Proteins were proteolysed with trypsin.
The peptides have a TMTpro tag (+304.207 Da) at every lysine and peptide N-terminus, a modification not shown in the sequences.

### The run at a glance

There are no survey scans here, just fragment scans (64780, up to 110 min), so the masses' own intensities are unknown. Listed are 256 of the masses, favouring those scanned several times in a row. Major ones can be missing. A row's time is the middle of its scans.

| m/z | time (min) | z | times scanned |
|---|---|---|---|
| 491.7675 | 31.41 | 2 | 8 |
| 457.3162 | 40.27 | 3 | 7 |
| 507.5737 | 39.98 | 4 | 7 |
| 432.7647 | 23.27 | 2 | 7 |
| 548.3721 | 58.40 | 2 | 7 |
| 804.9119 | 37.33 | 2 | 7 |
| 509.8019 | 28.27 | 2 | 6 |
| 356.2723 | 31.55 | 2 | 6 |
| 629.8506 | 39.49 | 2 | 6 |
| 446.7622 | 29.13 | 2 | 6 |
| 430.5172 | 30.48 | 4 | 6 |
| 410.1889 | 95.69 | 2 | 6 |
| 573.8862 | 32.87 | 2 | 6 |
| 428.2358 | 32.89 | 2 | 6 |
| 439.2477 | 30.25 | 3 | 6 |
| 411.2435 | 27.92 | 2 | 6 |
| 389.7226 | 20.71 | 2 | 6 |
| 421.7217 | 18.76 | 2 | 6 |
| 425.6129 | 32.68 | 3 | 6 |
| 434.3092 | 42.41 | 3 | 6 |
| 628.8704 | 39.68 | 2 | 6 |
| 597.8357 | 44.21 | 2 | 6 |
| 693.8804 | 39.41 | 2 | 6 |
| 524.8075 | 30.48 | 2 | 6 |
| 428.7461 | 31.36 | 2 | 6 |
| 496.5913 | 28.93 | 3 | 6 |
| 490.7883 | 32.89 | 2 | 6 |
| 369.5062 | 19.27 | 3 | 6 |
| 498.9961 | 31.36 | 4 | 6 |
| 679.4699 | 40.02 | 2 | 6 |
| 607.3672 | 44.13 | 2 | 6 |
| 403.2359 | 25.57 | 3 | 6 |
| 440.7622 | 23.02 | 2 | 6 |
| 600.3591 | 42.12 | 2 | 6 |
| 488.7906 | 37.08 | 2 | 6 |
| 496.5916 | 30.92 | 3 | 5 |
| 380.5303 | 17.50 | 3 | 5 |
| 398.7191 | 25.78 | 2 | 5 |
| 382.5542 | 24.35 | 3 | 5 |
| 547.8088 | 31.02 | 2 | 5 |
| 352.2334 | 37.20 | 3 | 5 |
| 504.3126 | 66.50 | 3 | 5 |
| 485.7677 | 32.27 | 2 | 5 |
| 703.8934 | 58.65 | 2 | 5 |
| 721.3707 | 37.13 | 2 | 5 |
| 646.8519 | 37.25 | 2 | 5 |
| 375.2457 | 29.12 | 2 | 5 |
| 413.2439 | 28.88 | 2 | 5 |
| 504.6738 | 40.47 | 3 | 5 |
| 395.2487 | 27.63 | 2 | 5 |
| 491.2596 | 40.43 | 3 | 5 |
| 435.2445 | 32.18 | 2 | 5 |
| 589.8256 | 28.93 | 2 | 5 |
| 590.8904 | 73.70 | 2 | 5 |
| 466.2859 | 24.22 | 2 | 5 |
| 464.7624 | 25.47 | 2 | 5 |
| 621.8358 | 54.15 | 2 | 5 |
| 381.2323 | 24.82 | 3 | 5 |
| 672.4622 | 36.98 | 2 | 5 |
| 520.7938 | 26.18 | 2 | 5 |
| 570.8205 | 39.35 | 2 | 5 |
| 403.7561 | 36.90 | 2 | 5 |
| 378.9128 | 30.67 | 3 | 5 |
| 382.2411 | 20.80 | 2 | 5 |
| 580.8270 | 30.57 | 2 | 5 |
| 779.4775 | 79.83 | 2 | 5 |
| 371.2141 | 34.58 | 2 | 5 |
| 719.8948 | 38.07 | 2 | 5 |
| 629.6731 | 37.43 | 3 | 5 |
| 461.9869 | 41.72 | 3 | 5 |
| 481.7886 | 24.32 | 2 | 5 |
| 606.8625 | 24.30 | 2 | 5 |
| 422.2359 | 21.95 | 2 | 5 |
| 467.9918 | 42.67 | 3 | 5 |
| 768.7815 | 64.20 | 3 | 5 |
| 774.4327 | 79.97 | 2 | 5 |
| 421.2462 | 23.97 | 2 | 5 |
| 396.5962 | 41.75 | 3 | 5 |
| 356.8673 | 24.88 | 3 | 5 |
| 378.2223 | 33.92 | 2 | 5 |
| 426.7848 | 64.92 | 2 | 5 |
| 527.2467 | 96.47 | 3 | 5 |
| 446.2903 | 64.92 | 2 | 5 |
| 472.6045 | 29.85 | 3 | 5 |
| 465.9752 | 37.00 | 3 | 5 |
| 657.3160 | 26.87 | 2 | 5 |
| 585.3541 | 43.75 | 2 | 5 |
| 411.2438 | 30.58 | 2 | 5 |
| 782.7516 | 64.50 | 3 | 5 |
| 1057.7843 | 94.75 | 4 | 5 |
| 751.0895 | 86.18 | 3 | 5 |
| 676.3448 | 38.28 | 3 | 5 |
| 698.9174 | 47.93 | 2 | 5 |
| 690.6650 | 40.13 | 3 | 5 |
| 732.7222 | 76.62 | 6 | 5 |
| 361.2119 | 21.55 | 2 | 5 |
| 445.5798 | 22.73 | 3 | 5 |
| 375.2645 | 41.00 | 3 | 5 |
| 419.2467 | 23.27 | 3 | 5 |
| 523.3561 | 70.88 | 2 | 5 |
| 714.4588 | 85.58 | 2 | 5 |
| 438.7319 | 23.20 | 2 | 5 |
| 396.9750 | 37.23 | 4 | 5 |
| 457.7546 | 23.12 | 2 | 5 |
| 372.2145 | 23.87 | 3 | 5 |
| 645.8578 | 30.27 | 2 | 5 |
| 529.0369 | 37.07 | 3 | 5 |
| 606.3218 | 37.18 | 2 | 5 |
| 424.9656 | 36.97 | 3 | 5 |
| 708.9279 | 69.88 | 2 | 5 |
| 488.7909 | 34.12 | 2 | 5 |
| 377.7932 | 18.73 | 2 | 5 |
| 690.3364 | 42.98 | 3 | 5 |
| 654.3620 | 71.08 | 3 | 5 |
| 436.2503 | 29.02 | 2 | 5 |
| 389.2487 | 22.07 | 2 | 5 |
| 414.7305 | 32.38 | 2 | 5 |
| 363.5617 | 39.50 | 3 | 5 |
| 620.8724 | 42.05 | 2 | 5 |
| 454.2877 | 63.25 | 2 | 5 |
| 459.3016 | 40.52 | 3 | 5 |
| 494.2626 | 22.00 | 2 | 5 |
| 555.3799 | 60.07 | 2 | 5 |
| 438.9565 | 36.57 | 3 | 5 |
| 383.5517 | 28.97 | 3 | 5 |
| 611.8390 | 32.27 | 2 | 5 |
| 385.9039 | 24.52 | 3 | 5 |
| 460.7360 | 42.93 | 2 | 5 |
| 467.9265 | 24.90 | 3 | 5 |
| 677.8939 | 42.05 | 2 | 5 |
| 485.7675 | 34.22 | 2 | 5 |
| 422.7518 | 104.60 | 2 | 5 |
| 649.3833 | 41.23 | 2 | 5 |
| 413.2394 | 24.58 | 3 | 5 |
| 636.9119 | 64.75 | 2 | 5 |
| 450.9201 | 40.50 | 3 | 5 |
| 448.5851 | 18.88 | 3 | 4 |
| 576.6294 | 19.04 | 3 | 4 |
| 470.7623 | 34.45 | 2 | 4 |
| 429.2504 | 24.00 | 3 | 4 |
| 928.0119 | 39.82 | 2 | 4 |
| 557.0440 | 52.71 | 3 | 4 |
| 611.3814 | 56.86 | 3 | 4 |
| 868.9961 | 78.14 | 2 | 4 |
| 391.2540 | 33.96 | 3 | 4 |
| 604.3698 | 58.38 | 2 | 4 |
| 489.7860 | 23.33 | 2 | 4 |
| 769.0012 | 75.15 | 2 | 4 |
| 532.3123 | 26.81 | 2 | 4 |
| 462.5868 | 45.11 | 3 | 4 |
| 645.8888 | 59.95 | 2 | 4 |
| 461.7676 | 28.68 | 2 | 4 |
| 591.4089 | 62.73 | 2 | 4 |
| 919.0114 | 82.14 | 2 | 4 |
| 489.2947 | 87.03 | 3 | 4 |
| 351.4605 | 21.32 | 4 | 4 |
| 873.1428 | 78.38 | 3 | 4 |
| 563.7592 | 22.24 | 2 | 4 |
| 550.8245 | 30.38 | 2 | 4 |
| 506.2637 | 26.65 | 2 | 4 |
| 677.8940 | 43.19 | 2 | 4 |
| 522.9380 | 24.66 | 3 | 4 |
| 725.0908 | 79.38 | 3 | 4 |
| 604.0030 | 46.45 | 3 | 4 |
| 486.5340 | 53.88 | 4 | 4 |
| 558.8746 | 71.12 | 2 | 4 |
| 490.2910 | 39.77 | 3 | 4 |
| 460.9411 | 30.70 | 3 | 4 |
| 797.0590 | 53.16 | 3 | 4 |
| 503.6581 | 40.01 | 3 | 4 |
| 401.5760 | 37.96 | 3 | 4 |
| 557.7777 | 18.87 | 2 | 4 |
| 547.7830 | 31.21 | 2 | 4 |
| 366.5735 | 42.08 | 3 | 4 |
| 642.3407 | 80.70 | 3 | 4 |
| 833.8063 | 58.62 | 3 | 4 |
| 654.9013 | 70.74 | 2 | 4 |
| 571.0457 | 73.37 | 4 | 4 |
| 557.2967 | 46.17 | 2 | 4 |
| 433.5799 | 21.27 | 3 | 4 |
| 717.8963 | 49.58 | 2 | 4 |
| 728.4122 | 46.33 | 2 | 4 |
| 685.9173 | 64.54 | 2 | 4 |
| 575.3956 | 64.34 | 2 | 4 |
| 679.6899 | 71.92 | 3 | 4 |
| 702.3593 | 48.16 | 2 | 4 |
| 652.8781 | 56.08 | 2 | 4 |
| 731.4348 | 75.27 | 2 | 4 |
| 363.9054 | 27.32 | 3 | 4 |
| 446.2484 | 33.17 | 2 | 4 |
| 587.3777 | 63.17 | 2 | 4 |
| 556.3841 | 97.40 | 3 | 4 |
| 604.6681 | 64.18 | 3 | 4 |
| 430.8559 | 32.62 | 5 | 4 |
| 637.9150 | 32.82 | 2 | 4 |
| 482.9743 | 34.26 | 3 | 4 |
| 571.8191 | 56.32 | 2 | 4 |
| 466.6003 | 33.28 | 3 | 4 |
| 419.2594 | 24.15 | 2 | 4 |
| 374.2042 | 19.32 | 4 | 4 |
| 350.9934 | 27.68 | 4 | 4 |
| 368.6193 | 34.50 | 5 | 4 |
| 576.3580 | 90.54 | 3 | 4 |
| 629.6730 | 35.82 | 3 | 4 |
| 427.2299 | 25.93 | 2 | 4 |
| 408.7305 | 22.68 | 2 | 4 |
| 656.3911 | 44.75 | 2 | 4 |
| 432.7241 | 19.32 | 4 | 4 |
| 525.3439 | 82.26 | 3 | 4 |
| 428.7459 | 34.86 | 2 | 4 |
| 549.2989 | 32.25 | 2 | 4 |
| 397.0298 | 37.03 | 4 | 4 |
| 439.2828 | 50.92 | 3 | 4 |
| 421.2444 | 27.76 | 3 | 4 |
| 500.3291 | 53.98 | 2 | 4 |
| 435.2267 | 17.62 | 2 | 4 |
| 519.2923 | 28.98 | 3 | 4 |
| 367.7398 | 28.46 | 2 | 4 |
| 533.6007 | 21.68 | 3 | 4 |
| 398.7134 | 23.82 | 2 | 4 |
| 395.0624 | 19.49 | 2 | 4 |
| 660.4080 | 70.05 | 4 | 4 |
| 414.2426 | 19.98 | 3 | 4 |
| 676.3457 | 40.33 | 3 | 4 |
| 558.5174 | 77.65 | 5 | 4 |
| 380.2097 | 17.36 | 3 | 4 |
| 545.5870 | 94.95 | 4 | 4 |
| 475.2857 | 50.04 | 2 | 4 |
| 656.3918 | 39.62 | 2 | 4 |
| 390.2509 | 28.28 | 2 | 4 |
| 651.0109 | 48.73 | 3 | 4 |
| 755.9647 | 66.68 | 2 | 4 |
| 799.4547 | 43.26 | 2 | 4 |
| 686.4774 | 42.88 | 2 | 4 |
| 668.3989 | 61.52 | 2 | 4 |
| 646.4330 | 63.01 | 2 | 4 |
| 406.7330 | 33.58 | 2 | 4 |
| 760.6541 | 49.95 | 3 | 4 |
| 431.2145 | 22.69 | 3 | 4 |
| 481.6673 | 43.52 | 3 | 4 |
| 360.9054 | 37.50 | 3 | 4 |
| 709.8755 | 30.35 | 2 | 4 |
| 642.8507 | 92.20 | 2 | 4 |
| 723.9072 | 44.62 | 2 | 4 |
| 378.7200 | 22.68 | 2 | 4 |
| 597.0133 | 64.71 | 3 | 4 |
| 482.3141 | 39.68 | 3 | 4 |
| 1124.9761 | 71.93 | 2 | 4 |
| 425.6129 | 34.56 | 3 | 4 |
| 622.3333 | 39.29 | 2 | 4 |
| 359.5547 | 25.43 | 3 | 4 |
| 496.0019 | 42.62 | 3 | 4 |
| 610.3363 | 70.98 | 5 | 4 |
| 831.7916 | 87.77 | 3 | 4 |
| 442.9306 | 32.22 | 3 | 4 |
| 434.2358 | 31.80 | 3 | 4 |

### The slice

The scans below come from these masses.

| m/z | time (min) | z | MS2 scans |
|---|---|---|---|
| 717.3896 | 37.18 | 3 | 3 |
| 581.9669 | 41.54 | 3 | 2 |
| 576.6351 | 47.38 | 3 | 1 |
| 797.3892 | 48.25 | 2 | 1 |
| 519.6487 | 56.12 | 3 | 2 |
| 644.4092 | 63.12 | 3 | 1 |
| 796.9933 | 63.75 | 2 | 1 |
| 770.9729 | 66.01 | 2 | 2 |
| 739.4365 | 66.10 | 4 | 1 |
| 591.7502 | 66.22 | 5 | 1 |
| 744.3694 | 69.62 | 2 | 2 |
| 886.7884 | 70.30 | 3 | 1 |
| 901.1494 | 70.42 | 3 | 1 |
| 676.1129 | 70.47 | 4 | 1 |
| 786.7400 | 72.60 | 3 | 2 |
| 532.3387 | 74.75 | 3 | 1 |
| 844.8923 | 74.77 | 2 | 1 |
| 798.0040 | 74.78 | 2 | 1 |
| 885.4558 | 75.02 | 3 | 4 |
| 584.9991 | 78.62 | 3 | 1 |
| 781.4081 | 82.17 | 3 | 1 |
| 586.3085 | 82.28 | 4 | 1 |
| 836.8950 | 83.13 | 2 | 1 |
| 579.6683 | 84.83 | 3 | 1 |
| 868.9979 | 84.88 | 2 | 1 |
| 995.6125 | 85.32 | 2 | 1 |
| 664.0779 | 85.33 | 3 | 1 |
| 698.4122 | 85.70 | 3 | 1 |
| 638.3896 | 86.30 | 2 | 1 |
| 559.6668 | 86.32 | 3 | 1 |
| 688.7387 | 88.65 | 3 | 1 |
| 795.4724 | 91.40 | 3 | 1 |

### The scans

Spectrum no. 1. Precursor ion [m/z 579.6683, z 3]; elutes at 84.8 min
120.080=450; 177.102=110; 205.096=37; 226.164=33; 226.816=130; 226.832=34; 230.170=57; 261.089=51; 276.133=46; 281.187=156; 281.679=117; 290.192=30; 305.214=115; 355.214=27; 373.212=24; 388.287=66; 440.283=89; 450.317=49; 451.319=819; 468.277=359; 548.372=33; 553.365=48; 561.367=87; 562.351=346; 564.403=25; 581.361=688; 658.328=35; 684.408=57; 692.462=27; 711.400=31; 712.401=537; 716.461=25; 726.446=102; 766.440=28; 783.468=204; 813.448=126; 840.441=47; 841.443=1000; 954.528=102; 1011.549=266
Marked peaks:
y1: 451.319
y1++: 226.164
y2++: 290.192
y3: 726.446
y4: 783.468
b1: 468.277
b2: 581.361
b3: 712.401
b4: 841.443
b5: 954.528
b6: 1011.549
y2-H2O: 561.367
y2-NH3: 562.351
y2-NH3++: 281.679
y3-NH3++: 355.214
y4-NH3: 766.440
a1: 440.283
a2: 553.365
a3: 684.408
a4: 813.448
internal-GF-CO: 177.102
internal-GF: 205.096
internal-ME: 261.089
internal-FQ: 276.133
imm. F: 120.080
whole tag: 305.214
Potential peptides:
1) YLMELGFQK - 99%

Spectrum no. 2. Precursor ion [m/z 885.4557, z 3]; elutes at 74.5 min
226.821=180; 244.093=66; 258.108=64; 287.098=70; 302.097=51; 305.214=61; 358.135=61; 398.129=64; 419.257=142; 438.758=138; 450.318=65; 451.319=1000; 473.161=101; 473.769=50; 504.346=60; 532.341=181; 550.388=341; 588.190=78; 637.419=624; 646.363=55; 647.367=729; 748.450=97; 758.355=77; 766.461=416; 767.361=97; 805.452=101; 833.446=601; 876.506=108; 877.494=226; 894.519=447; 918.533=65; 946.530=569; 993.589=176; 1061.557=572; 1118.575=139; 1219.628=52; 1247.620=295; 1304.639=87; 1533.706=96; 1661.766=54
Marked peaks:
y1: 451.319
y2: 550.388
y3: 637.419
y4: 766.461
y5: 894.519
y6: 993.589
b1: 419.257
b2: 532.341
b3: 647.367
b4: 833.446
b5: 946.530
b6: 1061.557
b7: 1118.575
b8: 1247.620
b9: 1304.639
b11: 1533.706
b12: 1661.766
y4-H2O: 748.450
y5-H2O: 876.506
y5-NH3: 877.494
y5-H2O++: 438.758
a2: 504.346
a4: 805.452
a5: 918.533
a8: 1219.628
internal-DQ: 244.093
internal-QE: 258.108
internal-GND: 287.098
internal-DGE: 302.097
internal-NDQ: 358.135
whole tag: 305.214
Potential peptides:
1) NIDWLDGEGNDQVQESVK - 99%

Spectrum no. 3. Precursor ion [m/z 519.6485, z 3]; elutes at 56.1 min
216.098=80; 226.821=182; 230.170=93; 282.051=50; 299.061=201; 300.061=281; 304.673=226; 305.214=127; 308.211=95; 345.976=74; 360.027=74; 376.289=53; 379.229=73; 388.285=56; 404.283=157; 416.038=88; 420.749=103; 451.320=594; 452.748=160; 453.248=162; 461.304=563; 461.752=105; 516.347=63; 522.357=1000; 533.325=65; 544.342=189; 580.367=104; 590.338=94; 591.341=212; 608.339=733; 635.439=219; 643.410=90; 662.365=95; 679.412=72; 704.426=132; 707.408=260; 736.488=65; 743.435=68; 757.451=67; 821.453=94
Marked peaks:
y1: 451.320
y2: 522.357
y3: 635.439
y4: 736.488
b1: 404.283
b2: 461.304
b3: 608.339
b4: 707.408
b5: 821.453
b3-CH4SO: 544.342
b4-CH4SO: 643.410
b5-CH4SO: 757.451
a1: 376.289
a4: 679.412
internal-NT: 216.098
whole tag: 305.214
Potential peptides:
1) VGM[Oxidation]VNTLAK - 99%

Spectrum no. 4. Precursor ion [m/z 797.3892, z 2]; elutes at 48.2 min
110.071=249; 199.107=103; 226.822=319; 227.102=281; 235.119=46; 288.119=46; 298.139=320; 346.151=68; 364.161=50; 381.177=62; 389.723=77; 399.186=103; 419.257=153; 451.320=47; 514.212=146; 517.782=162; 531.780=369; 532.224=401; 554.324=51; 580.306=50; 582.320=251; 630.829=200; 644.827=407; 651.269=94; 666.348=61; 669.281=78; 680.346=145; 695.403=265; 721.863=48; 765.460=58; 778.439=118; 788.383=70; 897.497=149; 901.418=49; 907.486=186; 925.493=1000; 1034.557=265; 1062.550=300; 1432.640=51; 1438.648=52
Marked peaks:
y5: 532.224
y6: 669.281
b1: 419.257
b2: 582.320
b3: 695.403
b5: 925.493
b6: 1062.550
b6++: 531.780
b7++: 580.306
b8++: 644.827
b9++: 680.346
y3-H2O: 288.119
y5-H2O: 514.212
y6-H2O: 651.269
b4-H2O: 778.439
b5-H2O: 907.486
b10-H2O++: 721.863
a2: 554.324
a5: 897.497
a6: 1034.557
precursor-H2O++: 788.383
internal-PE-CO: 199.107
internal-PE: 227.102
internal-HP: 235.119
internal-PEA: 298.139
internal-EHP-H2O: 346.151
internal-EHP: 364.161
internal-PEAT: 399.186
imm. H: 110.071
Potential peptides:
1) NYLTEHPEATD - 99%

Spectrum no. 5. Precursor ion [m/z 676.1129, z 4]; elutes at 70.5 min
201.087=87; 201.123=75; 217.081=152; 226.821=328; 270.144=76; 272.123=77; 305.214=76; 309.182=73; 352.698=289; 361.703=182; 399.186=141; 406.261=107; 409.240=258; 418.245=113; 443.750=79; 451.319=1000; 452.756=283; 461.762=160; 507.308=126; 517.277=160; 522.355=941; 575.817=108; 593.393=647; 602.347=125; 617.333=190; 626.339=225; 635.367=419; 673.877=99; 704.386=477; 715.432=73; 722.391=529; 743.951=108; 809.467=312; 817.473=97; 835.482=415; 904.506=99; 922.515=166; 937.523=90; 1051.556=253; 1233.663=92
Marked peaks:
y1: 451.319
y2: 522.355
y3: 593.393
y5: 809.467
y6: 937.523
b1: 406.261
b2: 507.308
b3: 635.367
b4: 722.391
b5: 835.482
b6: 922.515
b7: 1051.556
b4-H2O: 704.386
b5-H2O: 817.473
b6-H2O: 904.506
b9-H2O: 1233.663
internal-AE: 201.087
internal-SI: 201.123
internal-SE: 217.081
internal-AAE: 272.123
whole tag: 305.214
Potential peptides:
1) TTQSISEVTLAAEEQSEAAK - 99%

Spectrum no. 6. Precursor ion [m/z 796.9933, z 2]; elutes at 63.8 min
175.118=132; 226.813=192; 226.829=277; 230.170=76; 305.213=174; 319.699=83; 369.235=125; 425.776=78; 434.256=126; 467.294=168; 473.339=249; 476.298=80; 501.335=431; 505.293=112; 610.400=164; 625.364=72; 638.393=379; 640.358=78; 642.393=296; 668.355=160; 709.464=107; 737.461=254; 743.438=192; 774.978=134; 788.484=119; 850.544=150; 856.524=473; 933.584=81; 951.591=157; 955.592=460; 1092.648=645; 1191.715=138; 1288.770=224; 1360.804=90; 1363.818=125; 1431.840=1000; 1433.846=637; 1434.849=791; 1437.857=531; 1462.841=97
Marked peaks:
y1: 175.118
y6: 642.393
y7: 743.438
y8: 856.524
y9: 955.592
y10: 1092.648
y11: 1191.715
b2: 501.335
b3: 638.393
b4: 737.461
b5: 850.544
b6: 951.591
b6++: 476.298
y6-NH3: 625.364
b6-H2O: 933.584
b6-H2O++: 467.294
a2: 473.339
a3: 610.400
a4: 709.464
precursor-NH3++: 788.484
whole tag: 305.213
Potential peptides:
1) PVHVLTPIASVR - 99%

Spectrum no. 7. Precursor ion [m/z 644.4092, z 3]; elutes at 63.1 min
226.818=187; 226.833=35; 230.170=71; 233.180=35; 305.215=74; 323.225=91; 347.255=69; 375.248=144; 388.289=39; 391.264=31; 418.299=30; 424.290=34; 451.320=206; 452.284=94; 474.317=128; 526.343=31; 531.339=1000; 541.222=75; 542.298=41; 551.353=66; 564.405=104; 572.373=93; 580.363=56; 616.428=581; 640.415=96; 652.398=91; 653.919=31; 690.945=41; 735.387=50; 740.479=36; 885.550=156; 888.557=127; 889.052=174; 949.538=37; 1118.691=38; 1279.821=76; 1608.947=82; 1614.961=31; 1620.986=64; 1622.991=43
Marked peaks:
y1: 451.320
y6: 1279.821
y6++: 640.415
y7++: 690.945
y8++: 740.479
b1: 452.284
b2: 551.353
b3: 652.398
b6: 949.538
a1: 424.290
whole tag: 305.215
Potential peptides:
1) FVTPAEVKK - 99%

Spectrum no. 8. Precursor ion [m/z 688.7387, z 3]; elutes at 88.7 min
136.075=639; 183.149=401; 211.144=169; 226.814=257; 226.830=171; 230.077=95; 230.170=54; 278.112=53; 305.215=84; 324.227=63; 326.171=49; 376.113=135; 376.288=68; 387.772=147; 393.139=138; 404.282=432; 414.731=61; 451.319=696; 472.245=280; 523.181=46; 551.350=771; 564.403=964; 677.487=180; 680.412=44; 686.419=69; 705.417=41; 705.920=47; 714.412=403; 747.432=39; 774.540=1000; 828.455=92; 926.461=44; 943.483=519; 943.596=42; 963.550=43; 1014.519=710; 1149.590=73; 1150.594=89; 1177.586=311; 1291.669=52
Marked peaks:
y1: 451.319
y2: 564.403
y3: 677.487
y4: 774.540
y4++: 387.772
b1: 404.282
b2: 551.350
b3: 714.412
b4: 828.455
b5: 943.483
b6: 1014.519
b7: 1177.586
b5-NH3: 926.461
a1: 376.288
a3: 686.419
a7: 1149.590
internal-IP-CO: 183.149
internal-IP: 211.144
internal-ND: 230.077
internal-YN: 278.112
internal-IPI: 324.227
internal-YND: 393.139
imm. Y: 136.075
whole tag: 305.215
a7 isotope: 1150.594
Potential peptides:
1) VFYNDAYIPILK - 99%

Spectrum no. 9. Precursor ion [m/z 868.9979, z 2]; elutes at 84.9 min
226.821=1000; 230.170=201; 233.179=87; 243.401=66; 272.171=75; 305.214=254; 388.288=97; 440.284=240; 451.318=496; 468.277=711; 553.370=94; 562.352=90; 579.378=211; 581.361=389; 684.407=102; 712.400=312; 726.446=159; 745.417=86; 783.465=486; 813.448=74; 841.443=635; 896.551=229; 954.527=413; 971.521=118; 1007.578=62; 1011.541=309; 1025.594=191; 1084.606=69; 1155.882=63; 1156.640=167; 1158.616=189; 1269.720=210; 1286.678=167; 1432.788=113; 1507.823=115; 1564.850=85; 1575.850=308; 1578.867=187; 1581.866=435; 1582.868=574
The same neutral mass as scan 1, at another charge and at about the same time. Recurring here: that scan's b2, b3, b4, b5, b6, y1, y3 and y4.
Marked peaks:
y1: 451.318
y2: 579.378
y3: 726.446
y4: 783.465
y5: 896.551
y6: 1025.594
y7: 1156.640
y8: 1269.720
b1: 468.277
b2: 581.361
b3: 712.400
b4: 841.443
b5: 954.527
b6: 1011.541
b7: 1158.616
b8: 1286.678
y2-NH3: 562.352
y6-H2O: 1007.578
a1: 440.284
a2: 553.370
a3: 684.407
a4: 813.448
whole tag: 305.214
Potential peptides:
1) YLMELGFQK - 99%

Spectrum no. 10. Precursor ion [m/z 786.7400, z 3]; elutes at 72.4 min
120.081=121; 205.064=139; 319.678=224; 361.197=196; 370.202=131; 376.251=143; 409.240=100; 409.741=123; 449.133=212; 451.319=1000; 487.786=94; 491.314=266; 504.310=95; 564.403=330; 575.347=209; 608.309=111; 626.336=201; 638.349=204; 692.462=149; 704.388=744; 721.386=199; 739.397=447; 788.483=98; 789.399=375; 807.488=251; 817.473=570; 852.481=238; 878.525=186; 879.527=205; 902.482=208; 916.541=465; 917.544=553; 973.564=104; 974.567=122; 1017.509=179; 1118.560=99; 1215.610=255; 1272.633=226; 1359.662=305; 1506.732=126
Marked peaks:
y5: 626.336
y6: 789.399
y7: 902.482
y8: 1017.509
y9: 1118.560
y10: 1215.610
y10++: 608.309
y11: 1272.633
y12: 1359.662
y13: 1506.732
b2: 491.314
b3: 638.349
b4: 739.397
b5: 852.481
b4-H2O: 721.386
b5-CH4SO: 788.483
imm. F: 120.081
Potential peptides:
1) SVM[Oxidation]TLFSGPTDIYSHQVR - 99%
Another precursor seems to contribute: AAGAELVGM[Oxidation]EDLADQIK [z=3] - y1 451.319, b3 504.310, y2 564.403, b4 575.347, y3 692.462, b5 704.388, y4 807.488, b6 817.473, y5 878.525, b7 916.541, b8 973.564

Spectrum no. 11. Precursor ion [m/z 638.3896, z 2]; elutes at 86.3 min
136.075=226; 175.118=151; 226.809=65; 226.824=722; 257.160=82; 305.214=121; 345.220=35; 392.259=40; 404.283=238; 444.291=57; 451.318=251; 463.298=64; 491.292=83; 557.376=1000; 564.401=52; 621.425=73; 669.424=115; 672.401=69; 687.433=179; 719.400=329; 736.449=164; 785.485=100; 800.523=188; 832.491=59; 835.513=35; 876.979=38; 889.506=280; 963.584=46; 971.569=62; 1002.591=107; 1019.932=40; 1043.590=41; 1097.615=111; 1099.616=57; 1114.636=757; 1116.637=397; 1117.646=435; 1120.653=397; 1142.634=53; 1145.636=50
Marked peaks:
y1: 175.118
y4: 444.291
y5: 557.376
y6: 672.401
y7: 785.485
b1: 491.292
b3: 719.400
b4: 832.491
b5: 889.506
b6: 1002.591
y2-NH3: 257.160
a1: 463.298
whole tag: 305.214
Potential peptides:
1) WLDLGIVR - 99%

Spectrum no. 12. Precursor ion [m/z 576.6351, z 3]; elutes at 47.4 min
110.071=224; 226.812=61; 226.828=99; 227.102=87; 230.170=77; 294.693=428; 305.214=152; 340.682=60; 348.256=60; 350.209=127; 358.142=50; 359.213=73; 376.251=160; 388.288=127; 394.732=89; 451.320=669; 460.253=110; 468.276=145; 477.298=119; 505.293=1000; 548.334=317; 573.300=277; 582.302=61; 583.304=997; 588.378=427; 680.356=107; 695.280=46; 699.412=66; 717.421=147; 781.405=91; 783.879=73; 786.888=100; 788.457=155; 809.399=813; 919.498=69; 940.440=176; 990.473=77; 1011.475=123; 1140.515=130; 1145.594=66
Marked peaks:
y1: 451.320
y2: 588.378
y2++: 294.693
y3: 717.421
y3++: 359.213
y4: 788.457
y4++: 394.732
y5: 919.498
y5++: 460.253
y7: 1145.594
y7++: 573.300
b1: 468.276
b2: 583.304
b3: 680.356
b4: 809.399
b5: 940.440
b6: 1011.475
b7: 1140.515
y3-H2O: 699.412
y3-H2O++: 350.209
a4: 781.405
internal-PE: 227.102
internal-PEM: 358.142
internal-PEMAEH: 695.280
imm. H: 110.071
whole tag: 305.214
Potential peptides:
1) YDPEMAEHK - 99%

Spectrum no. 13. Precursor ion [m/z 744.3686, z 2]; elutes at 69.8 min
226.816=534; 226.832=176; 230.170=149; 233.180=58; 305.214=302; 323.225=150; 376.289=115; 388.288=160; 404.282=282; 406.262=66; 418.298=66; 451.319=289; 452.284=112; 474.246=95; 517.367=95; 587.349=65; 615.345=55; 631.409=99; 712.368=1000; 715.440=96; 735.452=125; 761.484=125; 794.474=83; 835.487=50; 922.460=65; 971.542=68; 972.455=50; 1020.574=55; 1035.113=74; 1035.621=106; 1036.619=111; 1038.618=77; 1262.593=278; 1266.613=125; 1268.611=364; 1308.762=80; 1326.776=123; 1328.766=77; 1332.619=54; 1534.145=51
Marked peaks:
b1: 452.284
b2: 615.345
b5: 922.460
y8-CH4SO: 972.455
a2: 587.349
precursor-CH4SO++: 712.368
whole tag: 305.214
Potential peptides:
1) FYYSGPM[Oxidation]FR - 90%

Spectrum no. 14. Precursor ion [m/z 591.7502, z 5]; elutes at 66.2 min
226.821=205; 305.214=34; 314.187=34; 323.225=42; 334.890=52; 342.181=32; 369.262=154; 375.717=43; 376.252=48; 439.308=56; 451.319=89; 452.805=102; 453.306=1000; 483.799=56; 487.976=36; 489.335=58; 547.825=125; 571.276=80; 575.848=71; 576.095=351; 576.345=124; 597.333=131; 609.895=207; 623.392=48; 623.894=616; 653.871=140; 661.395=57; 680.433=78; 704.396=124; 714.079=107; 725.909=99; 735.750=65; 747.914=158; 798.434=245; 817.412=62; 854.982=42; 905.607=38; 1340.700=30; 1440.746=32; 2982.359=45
Marked peaks:
y1: 451.319
y7++: 597.333
y8++: 653.871
y9++: 704.396
y10++: 747.914
y11++: 798.434
y12++: 854.982
b1++: 369.262
b3: 905.607
b3++: 453.306
b6++: 623.894
b7++: 680.433
internal-PPF: 342.181
whole tag: 305.214
Potential peptides:
1) KPAPPFITSTLQQESNRK - 99%

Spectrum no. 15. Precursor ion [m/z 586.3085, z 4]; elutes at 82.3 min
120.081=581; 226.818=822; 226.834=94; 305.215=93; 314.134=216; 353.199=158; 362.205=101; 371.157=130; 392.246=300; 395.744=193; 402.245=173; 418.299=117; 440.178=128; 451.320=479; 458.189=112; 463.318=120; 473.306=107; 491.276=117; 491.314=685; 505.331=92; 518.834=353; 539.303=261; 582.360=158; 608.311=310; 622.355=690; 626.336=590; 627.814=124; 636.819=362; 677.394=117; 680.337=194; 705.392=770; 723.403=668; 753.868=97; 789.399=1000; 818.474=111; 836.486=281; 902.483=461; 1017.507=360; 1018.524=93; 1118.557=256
Relative to scan 10, the neutral mass is about 15.99 Da lighter. Shared peaks include that scan's b2, y5, y6, y7, y8, y9 and y10++. Moved by the same mass: that scan's b3 to 622.355, b4 to 723.403, b5 to 836.486.
Marked peaks:
y3: 402.245
y4: 539.303
y5: 626.336
y6: 789.399
y7: 902.483
y8: 1017.507
y9: 1118.557
y10++: 608.311
y11++: 636.819
y12++: 680.337
y13++: 753.868
b1: 392.246
b2: 491.314
b3: 622.355
b4: 723.403
b5: 836.486
y11-H2O++: 627.814
b2-H2O: 473.306
b4-H2O: 705.392
b5-H2O: 818.474
a2: 463.318
internal-PTD: 314.134
internal-TLF: 362.205
internal-GPTD: 371.157
imm. F: 120.081
whole tag: 305.215
Potential peptides:
1) SVMTLFSGPTDIYSHQVR - 99%

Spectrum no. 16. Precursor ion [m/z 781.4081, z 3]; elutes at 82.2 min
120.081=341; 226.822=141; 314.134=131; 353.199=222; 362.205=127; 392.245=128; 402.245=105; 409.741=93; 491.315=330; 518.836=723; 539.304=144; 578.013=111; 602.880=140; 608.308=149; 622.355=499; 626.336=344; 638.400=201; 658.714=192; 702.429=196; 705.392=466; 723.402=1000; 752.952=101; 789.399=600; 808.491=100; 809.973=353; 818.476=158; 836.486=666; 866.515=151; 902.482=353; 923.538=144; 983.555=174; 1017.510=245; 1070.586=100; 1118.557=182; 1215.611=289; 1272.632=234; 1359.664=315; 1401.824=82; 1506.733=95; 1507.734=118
The same neutral mass as scan 15, in a different charge state and at about the same time. Shared peaks include that scan's y3, y4, y5, y6, y7, y8, y9 and y10++.
Marked peaks:
y3: 402.245
y4: 539.304
y5: 626.336
y6: 789.399
y7: 902.482
y8: 1017.510
y9: 1118.557
y10: 1215.611
y10++: 608.308
y11: 1272.632
y12: 1359.664
y13: 1506.733
b1: 392.245
b2: 491.315
b3: 622.355
b4: 723.402
b5: 836.486
b6: 983.555
b7: 1070.586
b4-H2O: 705.392
b5-H2O: 818.476
a5: 808.491
internal-PTD: 314.134
internal-TLF: 362.205
imm. F: 120.081
y13 isotope: 1507.734
Potential peptides:
1) SVMTLFSGPTDIYSHQVR - 99%

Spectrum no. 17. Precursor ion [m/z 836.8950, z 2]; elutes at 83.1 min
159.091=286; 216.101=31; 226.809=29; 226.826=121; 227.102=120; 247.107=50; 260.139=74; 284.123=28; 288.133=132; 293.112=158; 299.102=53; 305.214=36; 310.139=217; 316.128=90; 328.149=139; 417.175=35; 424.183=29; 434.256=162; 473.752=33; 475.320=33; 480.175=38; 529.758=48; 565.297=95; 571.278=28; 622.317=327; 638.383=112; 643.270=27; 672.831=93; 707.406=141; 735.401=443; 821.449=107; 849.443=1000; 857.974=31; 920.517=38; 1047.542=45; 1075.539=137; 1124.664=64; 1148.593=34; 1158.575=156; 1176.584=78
Marked peaks:
b1: 434.256
b2: 565.297
b3: 622.317
b4: 735.401
b5: 849.443
b7: 1075.539
b8: 1176.584
y2-H2O: 293.112
b8-H2O: 1158.575
a4: 707.406
a5: 821.449
a7: 1047.542
a8: 1148.593
internal-PE: 227.102
internal-TW-CO: 260.139
internal-TW: 288.133
internal-PET-H2O: 310.139
internal-WE: 316.128
internal-PET: 328.149
internal-ETW: 417.175
internal-PETWE: 643.270
imm. W: 159.091
whole tag: 305.214
Potential peptides:
1) EMGINPETWEY - 99%

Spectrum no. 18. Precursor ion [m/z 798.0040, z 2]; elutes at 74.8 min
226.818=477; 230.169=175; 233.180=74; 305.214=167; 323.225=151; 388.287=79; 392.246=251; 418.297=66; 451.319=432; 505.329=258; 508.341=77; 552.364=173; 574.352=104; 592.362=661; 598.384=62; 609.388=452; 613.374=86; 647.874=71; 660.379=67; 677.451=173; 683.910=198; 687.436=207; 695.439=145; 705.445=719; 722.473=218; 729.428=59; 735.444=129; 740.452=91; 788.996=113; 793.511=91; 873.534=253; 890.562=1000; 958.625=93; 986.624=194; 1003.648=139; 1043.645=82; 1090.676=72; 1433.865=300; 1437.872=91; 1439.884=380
Marked peaks:
y1: 451.319
y2: 552.364
y3: 609.388
y4: 722.473
y5: 793.511
y6: 890.562
y7: 1003.648
y8: 1090.676
b1: 392.246
b2: 505.329
b3: 592.362
b4: 705.445
b6: 873.534
b7: 986.624
b8: 1043.645
b3-H2O: 574.352
b4-H2O: 687.436
a4: 677.451
a7: 958.625
precursor-H2O++: 788.996
whole tag: 305.214
Potential peptides:
1) SLSLPAIGTK - 99%

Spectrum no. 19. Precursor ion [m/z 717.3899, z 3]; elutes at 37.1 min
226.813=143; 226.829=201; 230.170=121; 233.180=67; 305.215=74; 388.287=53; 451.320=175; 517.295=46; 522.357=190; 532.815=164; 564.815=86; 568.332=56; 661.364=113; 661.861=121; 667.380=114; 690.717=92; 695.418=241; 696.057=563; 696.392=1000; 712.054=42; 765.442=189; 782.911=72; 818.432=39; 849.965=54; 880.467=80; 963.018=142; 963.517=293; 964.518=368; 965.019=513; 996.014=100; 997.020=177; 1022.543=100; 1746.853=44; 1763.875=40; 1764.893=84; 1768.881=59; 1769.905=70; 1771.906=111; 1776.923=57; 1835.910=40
Marked peaks:
y1: 451.320
y2: 522.357
y4: 765.442
y5: 880.467
y7: 1022.543
y10++: 849.965
b4++: 564.815
b2-CH4SO: 517.295
precursor-CH4SO+++: 696.057
whole tag: 305.215
precursor-CH4SO+++ isotope: 696.392
Potential peptides:
1) M[Oxidation]EKDAADNEAK - 90%

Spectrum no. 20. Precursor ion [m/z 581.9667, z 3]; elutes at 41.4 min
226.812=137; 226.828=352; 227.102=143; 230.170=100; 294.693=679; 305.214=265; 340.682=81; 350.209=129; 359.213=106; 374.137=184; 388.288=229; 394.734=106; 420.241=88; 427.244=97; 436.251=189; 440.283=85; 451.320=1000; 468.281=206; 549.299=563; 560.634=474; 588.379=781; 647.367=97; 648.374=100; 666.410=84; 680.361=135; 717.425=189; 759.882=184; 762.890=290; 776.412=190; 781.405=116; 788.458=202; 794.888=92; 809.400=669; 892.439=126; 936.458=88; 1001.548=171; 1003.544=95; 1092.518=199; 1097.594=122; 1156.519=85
Relative to scan 12, this peptide measures about 15.99 Da heavier. Recurring here: scan 12's b4, y1, y2, y2++, y3, y3++, y4 and y4++. Shifted by that mass: scan 12's b7 to 1156.519.
Marked peaks:
y1: 451.320
y2: 588.379
y2++: 294.693
y3: 717.425
y3++: 359.213
y4: 788.458
y4++: 394.734
b1: 468.281
b3: 680.361
b4: 809.400
b7: 1156.519
y3-H2O++: 350.209
y7-CH4SO: 1097.594
b5-CH4SO: 892.439
b7-CH4SO: 1092.518
a1: 440.283
a4: 781.405
precursor-CH4SO+++: 560.634
internal-PE: 227.102
internal-PEM[Oxidation]: 374.137
whole tag: 305.214
Potential peptides:
1) YDPEM[Oxidation]AEHK - 99%

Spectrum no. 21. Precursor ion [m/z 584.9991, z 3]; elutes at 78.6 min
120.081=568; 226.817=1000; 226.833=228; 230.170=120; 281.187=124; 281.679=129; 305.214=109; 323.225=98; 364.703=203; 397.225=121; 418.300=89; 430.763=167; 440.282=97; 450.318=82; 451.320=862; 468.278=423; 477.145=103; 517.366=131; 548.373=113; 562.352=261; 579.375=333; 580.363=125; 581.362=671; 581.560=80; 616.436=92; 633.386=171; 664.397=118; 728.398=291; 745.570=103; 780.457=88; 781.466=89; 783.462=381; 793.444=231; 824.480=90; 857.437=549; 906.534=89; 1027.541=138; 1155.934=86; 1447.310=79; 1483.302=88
Compared with scan 1, this peptide measures about 15.99 Da heavier. Shared peaks include scan 1's b1, b2, y1 and y4. Moved by the same mass: scan 1's b3 to 728.398, b4 to 857.437, b6 to 1027.541.
Marked peaks:
y1: 451.320
y2: 579.375
y4: 783.462
b1: 468.278
b2: 581.362
b3: 728.398
b4: 857.437
b6: 1027.541
y2-NH3: 562.352
y2-NH3++: 281.679
b3-CH4SO: 664.397
b4-CH4SO: 793.444
a1: 440.282
imm. F: 120.081
whole tag: 305.214
Potential peptides:
1) YLM[Oxidation]ELGFQK - 99%

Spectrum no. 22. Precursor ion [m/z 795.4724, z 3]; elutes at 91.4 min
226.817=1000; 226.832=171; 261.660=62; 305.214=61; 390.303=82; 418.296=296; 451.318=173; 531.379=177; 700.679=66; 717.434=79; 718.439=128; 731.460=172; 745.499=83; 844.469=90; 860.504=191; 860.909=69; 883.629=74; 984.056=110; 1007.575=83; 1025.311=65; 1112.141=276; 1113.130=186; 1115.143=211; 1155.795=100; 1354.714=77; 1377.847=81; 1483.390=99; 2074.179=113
Marked peaks:
y1: 451.318
y2: 883.629
y6: 1377.847
y11++: 984.056
b1: 418.296
b2: 531.379
b4: 731.460
b5: 860.504
b6: 1007.575
b9: 1354.714
a1: 390.303
whole tag: 305.214
Potential peptides:
1) LLAEEFFAEFKK - 99%

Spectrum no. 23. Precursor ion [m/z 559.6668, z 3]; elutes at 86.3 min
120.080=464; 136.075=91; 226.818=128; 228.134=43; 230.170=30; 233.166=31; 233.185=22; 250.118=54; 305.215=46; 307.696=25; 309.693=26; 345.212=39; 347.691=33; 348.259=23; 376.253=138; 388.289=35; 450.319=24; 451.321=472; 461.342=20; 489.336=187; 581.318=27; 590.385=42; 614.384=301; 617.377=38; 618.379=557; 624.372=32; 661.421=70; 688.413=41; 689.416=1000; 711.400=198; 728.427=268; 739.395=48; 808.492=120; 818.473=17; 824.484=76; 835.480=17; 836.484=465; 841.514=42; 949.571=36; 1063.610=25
Marked peaks:
y1: 451.321
y2: 614.384
y2++: 307.696
y3: 728.427
y4: 841.514
b1: 376.253
b2: 489.336
b3: 618.379
b4: 689.416
b5: 836.484
b6: 949.571
b7: 1063.610
y3-NH3: 711.400
y4-NH3: 824.484
b5-H2O: 818.473
a1: 348.259
a2: 461.342
a3: 590.385
a4: 661.421
a5: 808.492
internal-LN: 228.134
imm. F: 120.080
imm. Y: 136.075
whole tag: 305.215
Potential peptides:
1) ALEAFLNYK - 99%

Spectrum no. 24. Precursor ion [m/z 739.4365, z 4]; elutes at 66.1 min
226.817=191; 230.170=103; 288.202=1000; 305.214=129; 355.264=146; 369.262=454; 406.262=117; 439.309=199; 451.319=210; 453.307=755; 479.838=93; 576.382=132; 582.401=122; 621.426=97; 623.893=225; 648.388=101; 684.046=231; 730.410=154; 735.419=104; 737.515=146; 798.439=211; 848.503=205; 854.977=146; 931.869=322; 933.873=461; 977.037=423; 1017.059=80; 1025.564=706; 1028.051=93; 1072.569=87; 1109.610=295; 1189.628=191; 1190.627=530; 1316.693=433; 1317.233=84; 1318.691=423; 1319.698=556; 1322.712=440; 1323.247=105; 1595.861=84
The same neutral mass as scan 14, in a different charge state and at about the same time. Recurring here: that scan's b1++, b3++, b6++, y1, y11++ and y12++.
Marked peaks:
y1: 451.319
y11: 1595.861
y11++: 798.439
y12++: 854.977
y14++: 977.037
y15++: 1025.564
y15+++: 684.046
y17++: 1109.610
b1: 737.515
b1++: 369.262
b3++: 453.307
b6++: 623.893
y15-NH3++: 1017.059
whole tag: 305.214
Potential peptides:
1) KPAPPFITSTLQQESNRK - 90%
Another precursor seems to contribute: TIESLPEDLR [z=2] - y2 288.202, b3 648.388, b4 735.419, b5 848.503, b8 1189.628

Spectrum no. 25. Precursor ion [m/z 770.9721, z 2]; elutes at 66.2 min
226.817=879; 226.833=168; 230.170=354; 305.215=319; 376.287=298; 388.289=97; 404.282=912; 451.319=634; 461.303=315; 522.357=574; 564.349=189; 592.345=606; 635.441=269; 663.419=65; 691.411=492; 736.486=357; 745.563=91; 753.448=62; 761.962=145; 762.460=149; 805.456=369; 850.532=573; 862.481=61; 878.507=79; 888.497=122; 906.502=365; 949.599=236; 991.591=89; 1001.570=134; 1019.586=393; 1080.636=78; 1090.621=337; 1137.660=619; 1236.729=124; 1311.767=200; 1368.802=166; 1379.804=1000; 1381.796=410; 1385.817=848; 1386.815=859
Compared with scan 3, this peptide measures about 15.99 Da lighter. Recurring here: scan 3's b1, b2, y1, y2, y3 and y4. Moved by the same mass: that scan's b3 to 592.345, b4 to 691.411, b5 to 805.456.
Marked peaks:
y1: 451.319
y2: 522.357
y3: 635.441
y4: 736.486
y5: 850.532
y6: 949.599
y7: 1080.636
y8: 1137.660
b1: 404.282
b2: 461.303
b3: 592.345
b4: 691.411
b5: 805.456
b6: 906.502
b7: 1019.586
b8: 1090.621
b6-H2O: 888.497
b7-H2O: 1001.570
a1: 376.287
a3: 564.349
a4: 663.419
a6: 878.507
a7: 991.591
precursor-H2O++: 761.962
precursor-NH3++: 762.460
whole tag: 305.215
Potential peptides:
1) VGMVNTLAK - 99%

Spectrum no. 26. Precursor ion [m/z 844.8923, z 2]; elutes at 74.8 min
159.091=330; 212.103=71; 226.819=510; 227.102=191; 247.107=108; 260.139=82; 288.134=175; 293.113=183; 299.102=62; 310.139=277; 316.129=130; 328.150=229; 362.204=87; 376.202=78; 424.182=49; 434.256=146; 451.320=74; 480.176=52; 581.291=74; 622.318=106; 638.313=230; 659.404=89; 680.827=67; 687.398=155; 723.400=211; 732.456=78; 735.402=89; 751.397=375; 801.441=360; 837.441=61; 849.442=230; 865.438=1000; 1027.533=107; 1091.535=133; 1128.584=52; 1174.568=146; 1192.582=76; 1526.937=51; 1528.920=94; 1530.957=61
Compared with scan 17, the neutral mass is about 15.99 Da heavier. Shared peaks include that scan's b1. Shifted by that mass: scan 17's b2 to 581.291, b3 to 638.313, b4 to 751.397, b5 to 865.438, b7 to 1091.535.
Marked peaks:
b1: 434.256
b2: 581.291
b3: 638.313
b4: 751.397
b5: 865.438
b7: 1091.535
b8: 1192.582
y2-H2O: 293.113
b4-CH4SO: 687.398
b5-CH4SO: 801.441
b7-CH4SO: 1027.533
b8-CH4SO: 1128.584
b8-H2O: 1174.568
a4: 723.400
a5: 837.441
internal-NP: 212.103
internal-PE: 227.102
internal-TW-CO: 260.139
internal-TW: 288.134
internal-PET-H2O: 310.139
internal-WE: 316.129
internal-PET: 328.150
imm. W: 159.091
Potential peptides:
1) EM[Oxidation]GINPETWEY - 99%

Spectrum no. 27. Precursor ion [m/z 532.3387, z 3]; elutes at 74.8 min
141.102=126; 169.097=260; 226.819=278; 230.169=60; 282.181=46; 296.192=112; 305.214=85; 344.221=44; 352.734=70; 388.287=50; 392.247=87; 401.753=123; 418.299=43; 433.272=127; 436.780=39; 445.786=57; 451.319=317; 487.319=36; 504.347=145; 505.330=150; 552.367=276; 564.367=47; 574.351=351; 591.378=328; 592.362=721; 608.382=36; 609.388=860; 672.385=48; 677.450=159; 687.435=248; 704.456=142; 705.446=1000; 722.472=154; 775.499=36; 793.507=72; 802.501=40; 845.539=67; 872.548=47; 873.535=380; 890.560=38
The same neutral mass as scan 18, at another charge and at about the same time. Recurring here: that scan's b4, b6, y1, y2, y3, y4, y5 and y6.
Marked peaks:
y1: 451.319
y2: 552.367
y3: 609.388
y4: 722.472
y5: 793.507
y6: 890.560
y6++: 445.786
b1: 392.247
b2: 505.330
b3: 592.362
b4: 705.446
b5: 802.501
b6: 873.535
y3-H2O: 591.378
y3-H2O++: 296.192
y4-H2O: 704.456
y4-H2O++: 352.734
y5-H2O: 775.499
y6-H2O: 872.548
y6-H2O++: 436.780
b2-H2O: 487.319
b3-H2O: 574.351
b4-H2O: 687.435
a3: 564.367
a4: 677.450
a6: 845.539
internal-PA-CO: 141.102
internal-PA: 169.097
internal-LPA: 282.181
whole tag: 305.214
Potential peptides:
1) SLSLPAIGTK - 99%

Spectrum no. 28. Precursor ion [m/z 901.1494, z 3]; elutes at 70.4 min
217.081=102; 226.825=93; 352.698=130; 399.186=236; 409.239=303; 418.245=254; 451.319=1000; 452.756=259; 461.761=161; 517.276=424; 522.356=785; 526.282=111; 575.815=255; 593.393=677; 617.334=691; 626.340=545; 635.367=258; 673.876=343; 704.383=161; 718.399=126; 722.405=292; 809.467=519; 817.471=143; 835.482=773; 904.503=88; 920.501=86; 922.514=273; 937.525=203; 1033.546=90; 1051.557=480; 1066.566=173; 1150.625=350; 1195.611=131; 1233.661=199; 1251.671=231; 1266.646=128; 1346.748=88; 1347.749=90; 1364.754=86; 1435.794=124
Same neutral mass as scan 5, at another charge and at about the same time. The peaks in common include that scan's b5, b6, b7, y1, y2, y3, y5 and y6.
Marked peaks:
y1: 451.319
y2: 522.356
y3: 593.393
y5: 809.467
y6: 937.525
y7: 1066.566
y8: 1195.611
y9: 1266.646
b3: 635.367
b4: 722.405
b5: 835.482
b6: 922.514
b7: 1051.557
b8: 1150.625
b9: 1251.671
b10: 1364.754
b11: 1435.794
y6-NH3: 920.501
b4-H2O: 704.383
b5-H2O: 817.471
b6-H2O: 904.503
b7-H2O: 1033.546
b9-H2O: 1233.661
b10-H2O: 1346.748
internal-SE: 217.081
b10-H2O isotope: 1347.749
Potential peptides:
1) TTQSISEVTLAAEEQSEAAK - 99%

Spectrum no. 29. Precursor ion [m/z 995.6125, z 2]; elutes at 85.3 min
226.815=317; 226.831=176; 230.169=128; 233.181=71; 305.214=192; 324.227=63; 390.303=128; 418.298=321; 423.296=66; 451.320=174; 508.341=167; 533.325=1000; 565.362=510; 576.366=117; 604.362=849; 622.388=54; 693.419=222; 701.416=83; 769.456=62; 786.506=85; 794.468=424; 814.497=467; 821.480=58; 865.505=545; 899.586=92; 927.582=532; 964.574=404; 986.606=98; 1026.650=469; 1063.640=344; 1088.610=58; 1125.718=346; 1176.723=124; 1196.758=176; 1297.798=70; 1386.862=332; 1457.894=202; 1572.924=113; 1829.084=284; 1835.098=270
Marked peaks:
y1: 451.320
y2: 508.341
y3: 565.362
y4: 693.419
y5: 794.468
y6: 865.505
y7: 964.574
y8: 1063.640
y9: 1176.723
y11: 1386.862
y12: 1457.894
y13: 1572.924
b1: 418.298
b2: 533.325
b3: 604.362
b4: 701.416
b5: 814.497
b6: 927.582
b7: 1026.650
b8: 1125.718
b9: 1196.758
b10: 1297.798
a1: 390.303
a3: 576.366
a5: 786.506
a6: 899.586
precursor-H2O++: 986.606
internal-PLI: 324.227
internal-PLIV: 423.296
whole tag: 305.214
Potential peptides:
1) LDAPLIVVATQGGK - 99%

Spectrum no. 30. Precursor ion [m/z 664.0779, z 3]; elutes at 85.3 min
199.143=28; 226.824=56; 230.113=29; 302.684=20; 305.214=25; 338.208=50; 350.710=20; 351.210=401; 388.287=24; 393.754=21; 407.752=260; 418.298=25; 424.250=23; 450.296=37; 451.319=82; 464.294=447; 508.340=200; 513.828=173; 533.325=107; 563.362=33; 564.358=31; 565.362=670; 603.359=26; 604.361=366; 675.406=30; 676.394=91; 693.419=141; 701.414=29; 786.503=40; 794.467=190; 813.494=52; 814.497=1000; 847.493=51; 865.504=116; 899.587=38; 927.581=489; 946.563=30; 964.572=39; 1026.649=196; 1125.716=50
The same neutral mass as scan 29, at another charge and at about the same time. Recurring here: that scan's b8, y1, y2, y3, y4, y5, y6 and y7.
Marked peaks:
y1: 451.319
y2: 508.340
y3: 565.362
y4: 693.419
y5: 794.467
y6: 865.504
y7: 964.572
b1: 418.298
b2: 533.325
b3: 604.361
b4: 701.414
b5: 814.497
b6: 927.581
b7: 1026.649
b8: 1125.716
y4-H2O: 675.406
y4-NH3: 676.394
y6-H2O: 847.493
y6-H2O++: 424.250
y7-H2O: 946.563
a5: 786.503
a6: 899.587
internal-VV: 199.143
internal-TQ: 230.113
whole tag: 305.214
Potential peptides:
1) LDAPLIVVATQGGK - 99%

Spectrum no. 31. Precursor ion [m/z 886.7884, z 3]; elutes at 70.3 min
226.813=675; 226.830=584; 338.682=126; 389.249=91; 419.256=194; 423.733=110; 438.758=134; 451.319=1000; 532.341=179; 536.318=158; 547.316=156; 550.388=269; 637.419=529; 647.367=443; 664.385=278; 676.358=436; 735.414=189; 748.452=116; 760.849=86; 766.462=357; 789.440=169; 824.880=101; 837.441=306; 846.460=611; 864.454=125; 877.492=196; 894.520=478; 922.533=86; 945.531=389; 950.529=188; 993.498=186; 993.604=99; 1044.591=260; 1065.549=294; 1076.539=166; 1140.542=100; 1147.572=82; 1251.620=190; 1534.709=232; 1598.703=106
Against scan 2, the neutral mass is about 4.00 Da heavier. The peaks in common include that scan's b1, b2, b3, y1, y2, y3, y4 and y5. Moved by the same mass: that scan's b4 to 837.441, b5 to 950.529, b6 to 1065.549, b8 to 1251.620.
Marked peaks:
y1: 451.319
y2: 550.388
y3: 637.419
y4: 766.462
y5: 894.520
b1: 419.256
b2: 532.341
b3: 647.367
b4: 837.441
b5: 950.529
b6: 1065.549
b8: 1251.620
y4-H2O: 748.452
y5-NH3: 877.492
y5-H2O++: 438.758
a5: 922.533
Potential peptides:
1) NIDW[Trp->Kynurenin]LDGEGNDQVQESVK - 90%

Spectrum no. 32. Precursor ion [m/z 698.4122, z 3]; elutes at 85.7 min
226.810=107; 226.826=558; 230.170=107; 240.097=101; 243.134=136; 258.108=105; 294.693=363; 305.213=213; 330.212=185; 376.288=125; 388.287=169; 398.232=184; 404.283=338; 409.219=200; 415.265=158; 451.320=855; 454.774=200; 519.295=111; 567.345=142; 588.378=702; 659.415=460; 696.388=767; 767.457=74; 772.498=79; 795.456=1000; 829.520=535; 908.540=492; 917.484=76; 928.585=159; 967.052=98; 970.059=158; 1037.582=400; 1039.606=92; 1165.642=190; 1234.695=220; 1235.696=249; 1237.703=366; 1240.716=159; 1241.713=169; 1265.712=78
Marked peaks:
y1: 451.320
y2: 588.378
y2++: 294.693
y3: 659.415
y3++: 330.212
y4: 772.498
y5: 829.520
y5++: 415.265
y6: 928.585
b1: 404.283
b2: 567.345
b3: 696.388
b4: 795.456
b5: 908.540
b6: 1037.582
b7: 1165.642
a1: 376.288
a4: 767.457
internal-EQ-H2O: 240.097
internal-LE: 243.134
internal-EQ: 258.108
whole tag: 305.213
Potential peptides:
1) VYEVLEQVGLAHK - 99%

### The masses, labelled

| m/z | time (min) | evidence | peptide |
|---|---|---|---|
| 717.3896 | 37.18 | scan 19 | M[Oxidation]EKDAADNEAK |
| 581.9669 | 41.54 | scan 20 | YDPEM[Oxidation]AEHK |
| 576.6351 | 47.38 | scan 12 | YDPEMAEHK |
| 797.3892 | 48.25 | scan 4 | NYLTEHPEATD |
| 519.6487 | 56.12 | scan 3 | VGM[Oxidation]VNTLAK |
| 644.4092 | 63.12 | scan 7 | FVTPAEVKK |
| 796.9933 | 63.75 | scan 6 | PVHVLTPIASVR |
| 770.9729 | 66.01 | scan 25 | VGMVNTLAK |
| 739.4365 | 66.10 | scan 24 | KPAPPFITSTLQQESNRK |
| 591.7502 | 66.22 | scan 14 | KPAPPFITSTLQQESNRK |
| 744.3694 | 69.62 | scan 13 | FYYSGPM[Oxidation]FR |
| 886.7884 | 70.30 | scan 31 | NIDW[Trp->Kynurenin]LDGEGNDQVQESVK |
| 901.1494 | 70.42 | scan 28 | TTQSISEVTLAAEEQSEAAK |
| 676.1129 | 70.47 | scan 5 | TTQSISEVTLAAEEQSEAAK |
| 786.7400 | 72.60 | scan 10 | SVM[Oxidation]TLFSGPTDIYSHQVR |
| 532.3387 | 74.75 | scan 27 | SLSLPAIGTK |
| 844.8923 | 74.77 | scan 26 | EM[Oxidation]GINPETWEY |
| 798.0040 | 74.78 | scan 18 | SLSLPAIGTK |
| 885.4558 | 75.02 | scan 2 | NIDWLDGEGNDQVQESVK |
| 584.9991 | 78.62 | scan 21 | YLM[Oxidation]ELGFQK |
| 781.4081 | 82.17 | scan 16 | SVMTLFSGPTDIYSHQVR |
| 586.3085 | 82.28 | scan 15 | SVMTLFSGPTDIYSHQVR |
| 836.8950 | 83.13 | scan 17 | EMGINPETWEY |
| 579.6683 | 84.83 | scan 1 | YLMELGFQK |
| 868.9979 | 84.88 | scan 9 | YLMELGFQK |
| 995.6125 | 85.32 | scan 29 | LDAPLIVVATQGGK |
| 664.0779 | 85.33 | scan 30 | LDAPLIVVATQGGK |
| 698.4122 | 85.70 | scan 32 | VYEVLEQVGLAHK |
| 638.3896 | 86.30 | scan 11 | WLDLGIVR |
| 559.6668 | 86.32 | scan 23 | ALEAFLNYK |
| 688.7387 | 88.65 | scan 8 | VFYNDAYIPILK |
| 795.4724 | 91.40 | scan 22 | LLAEEFFAEFKK |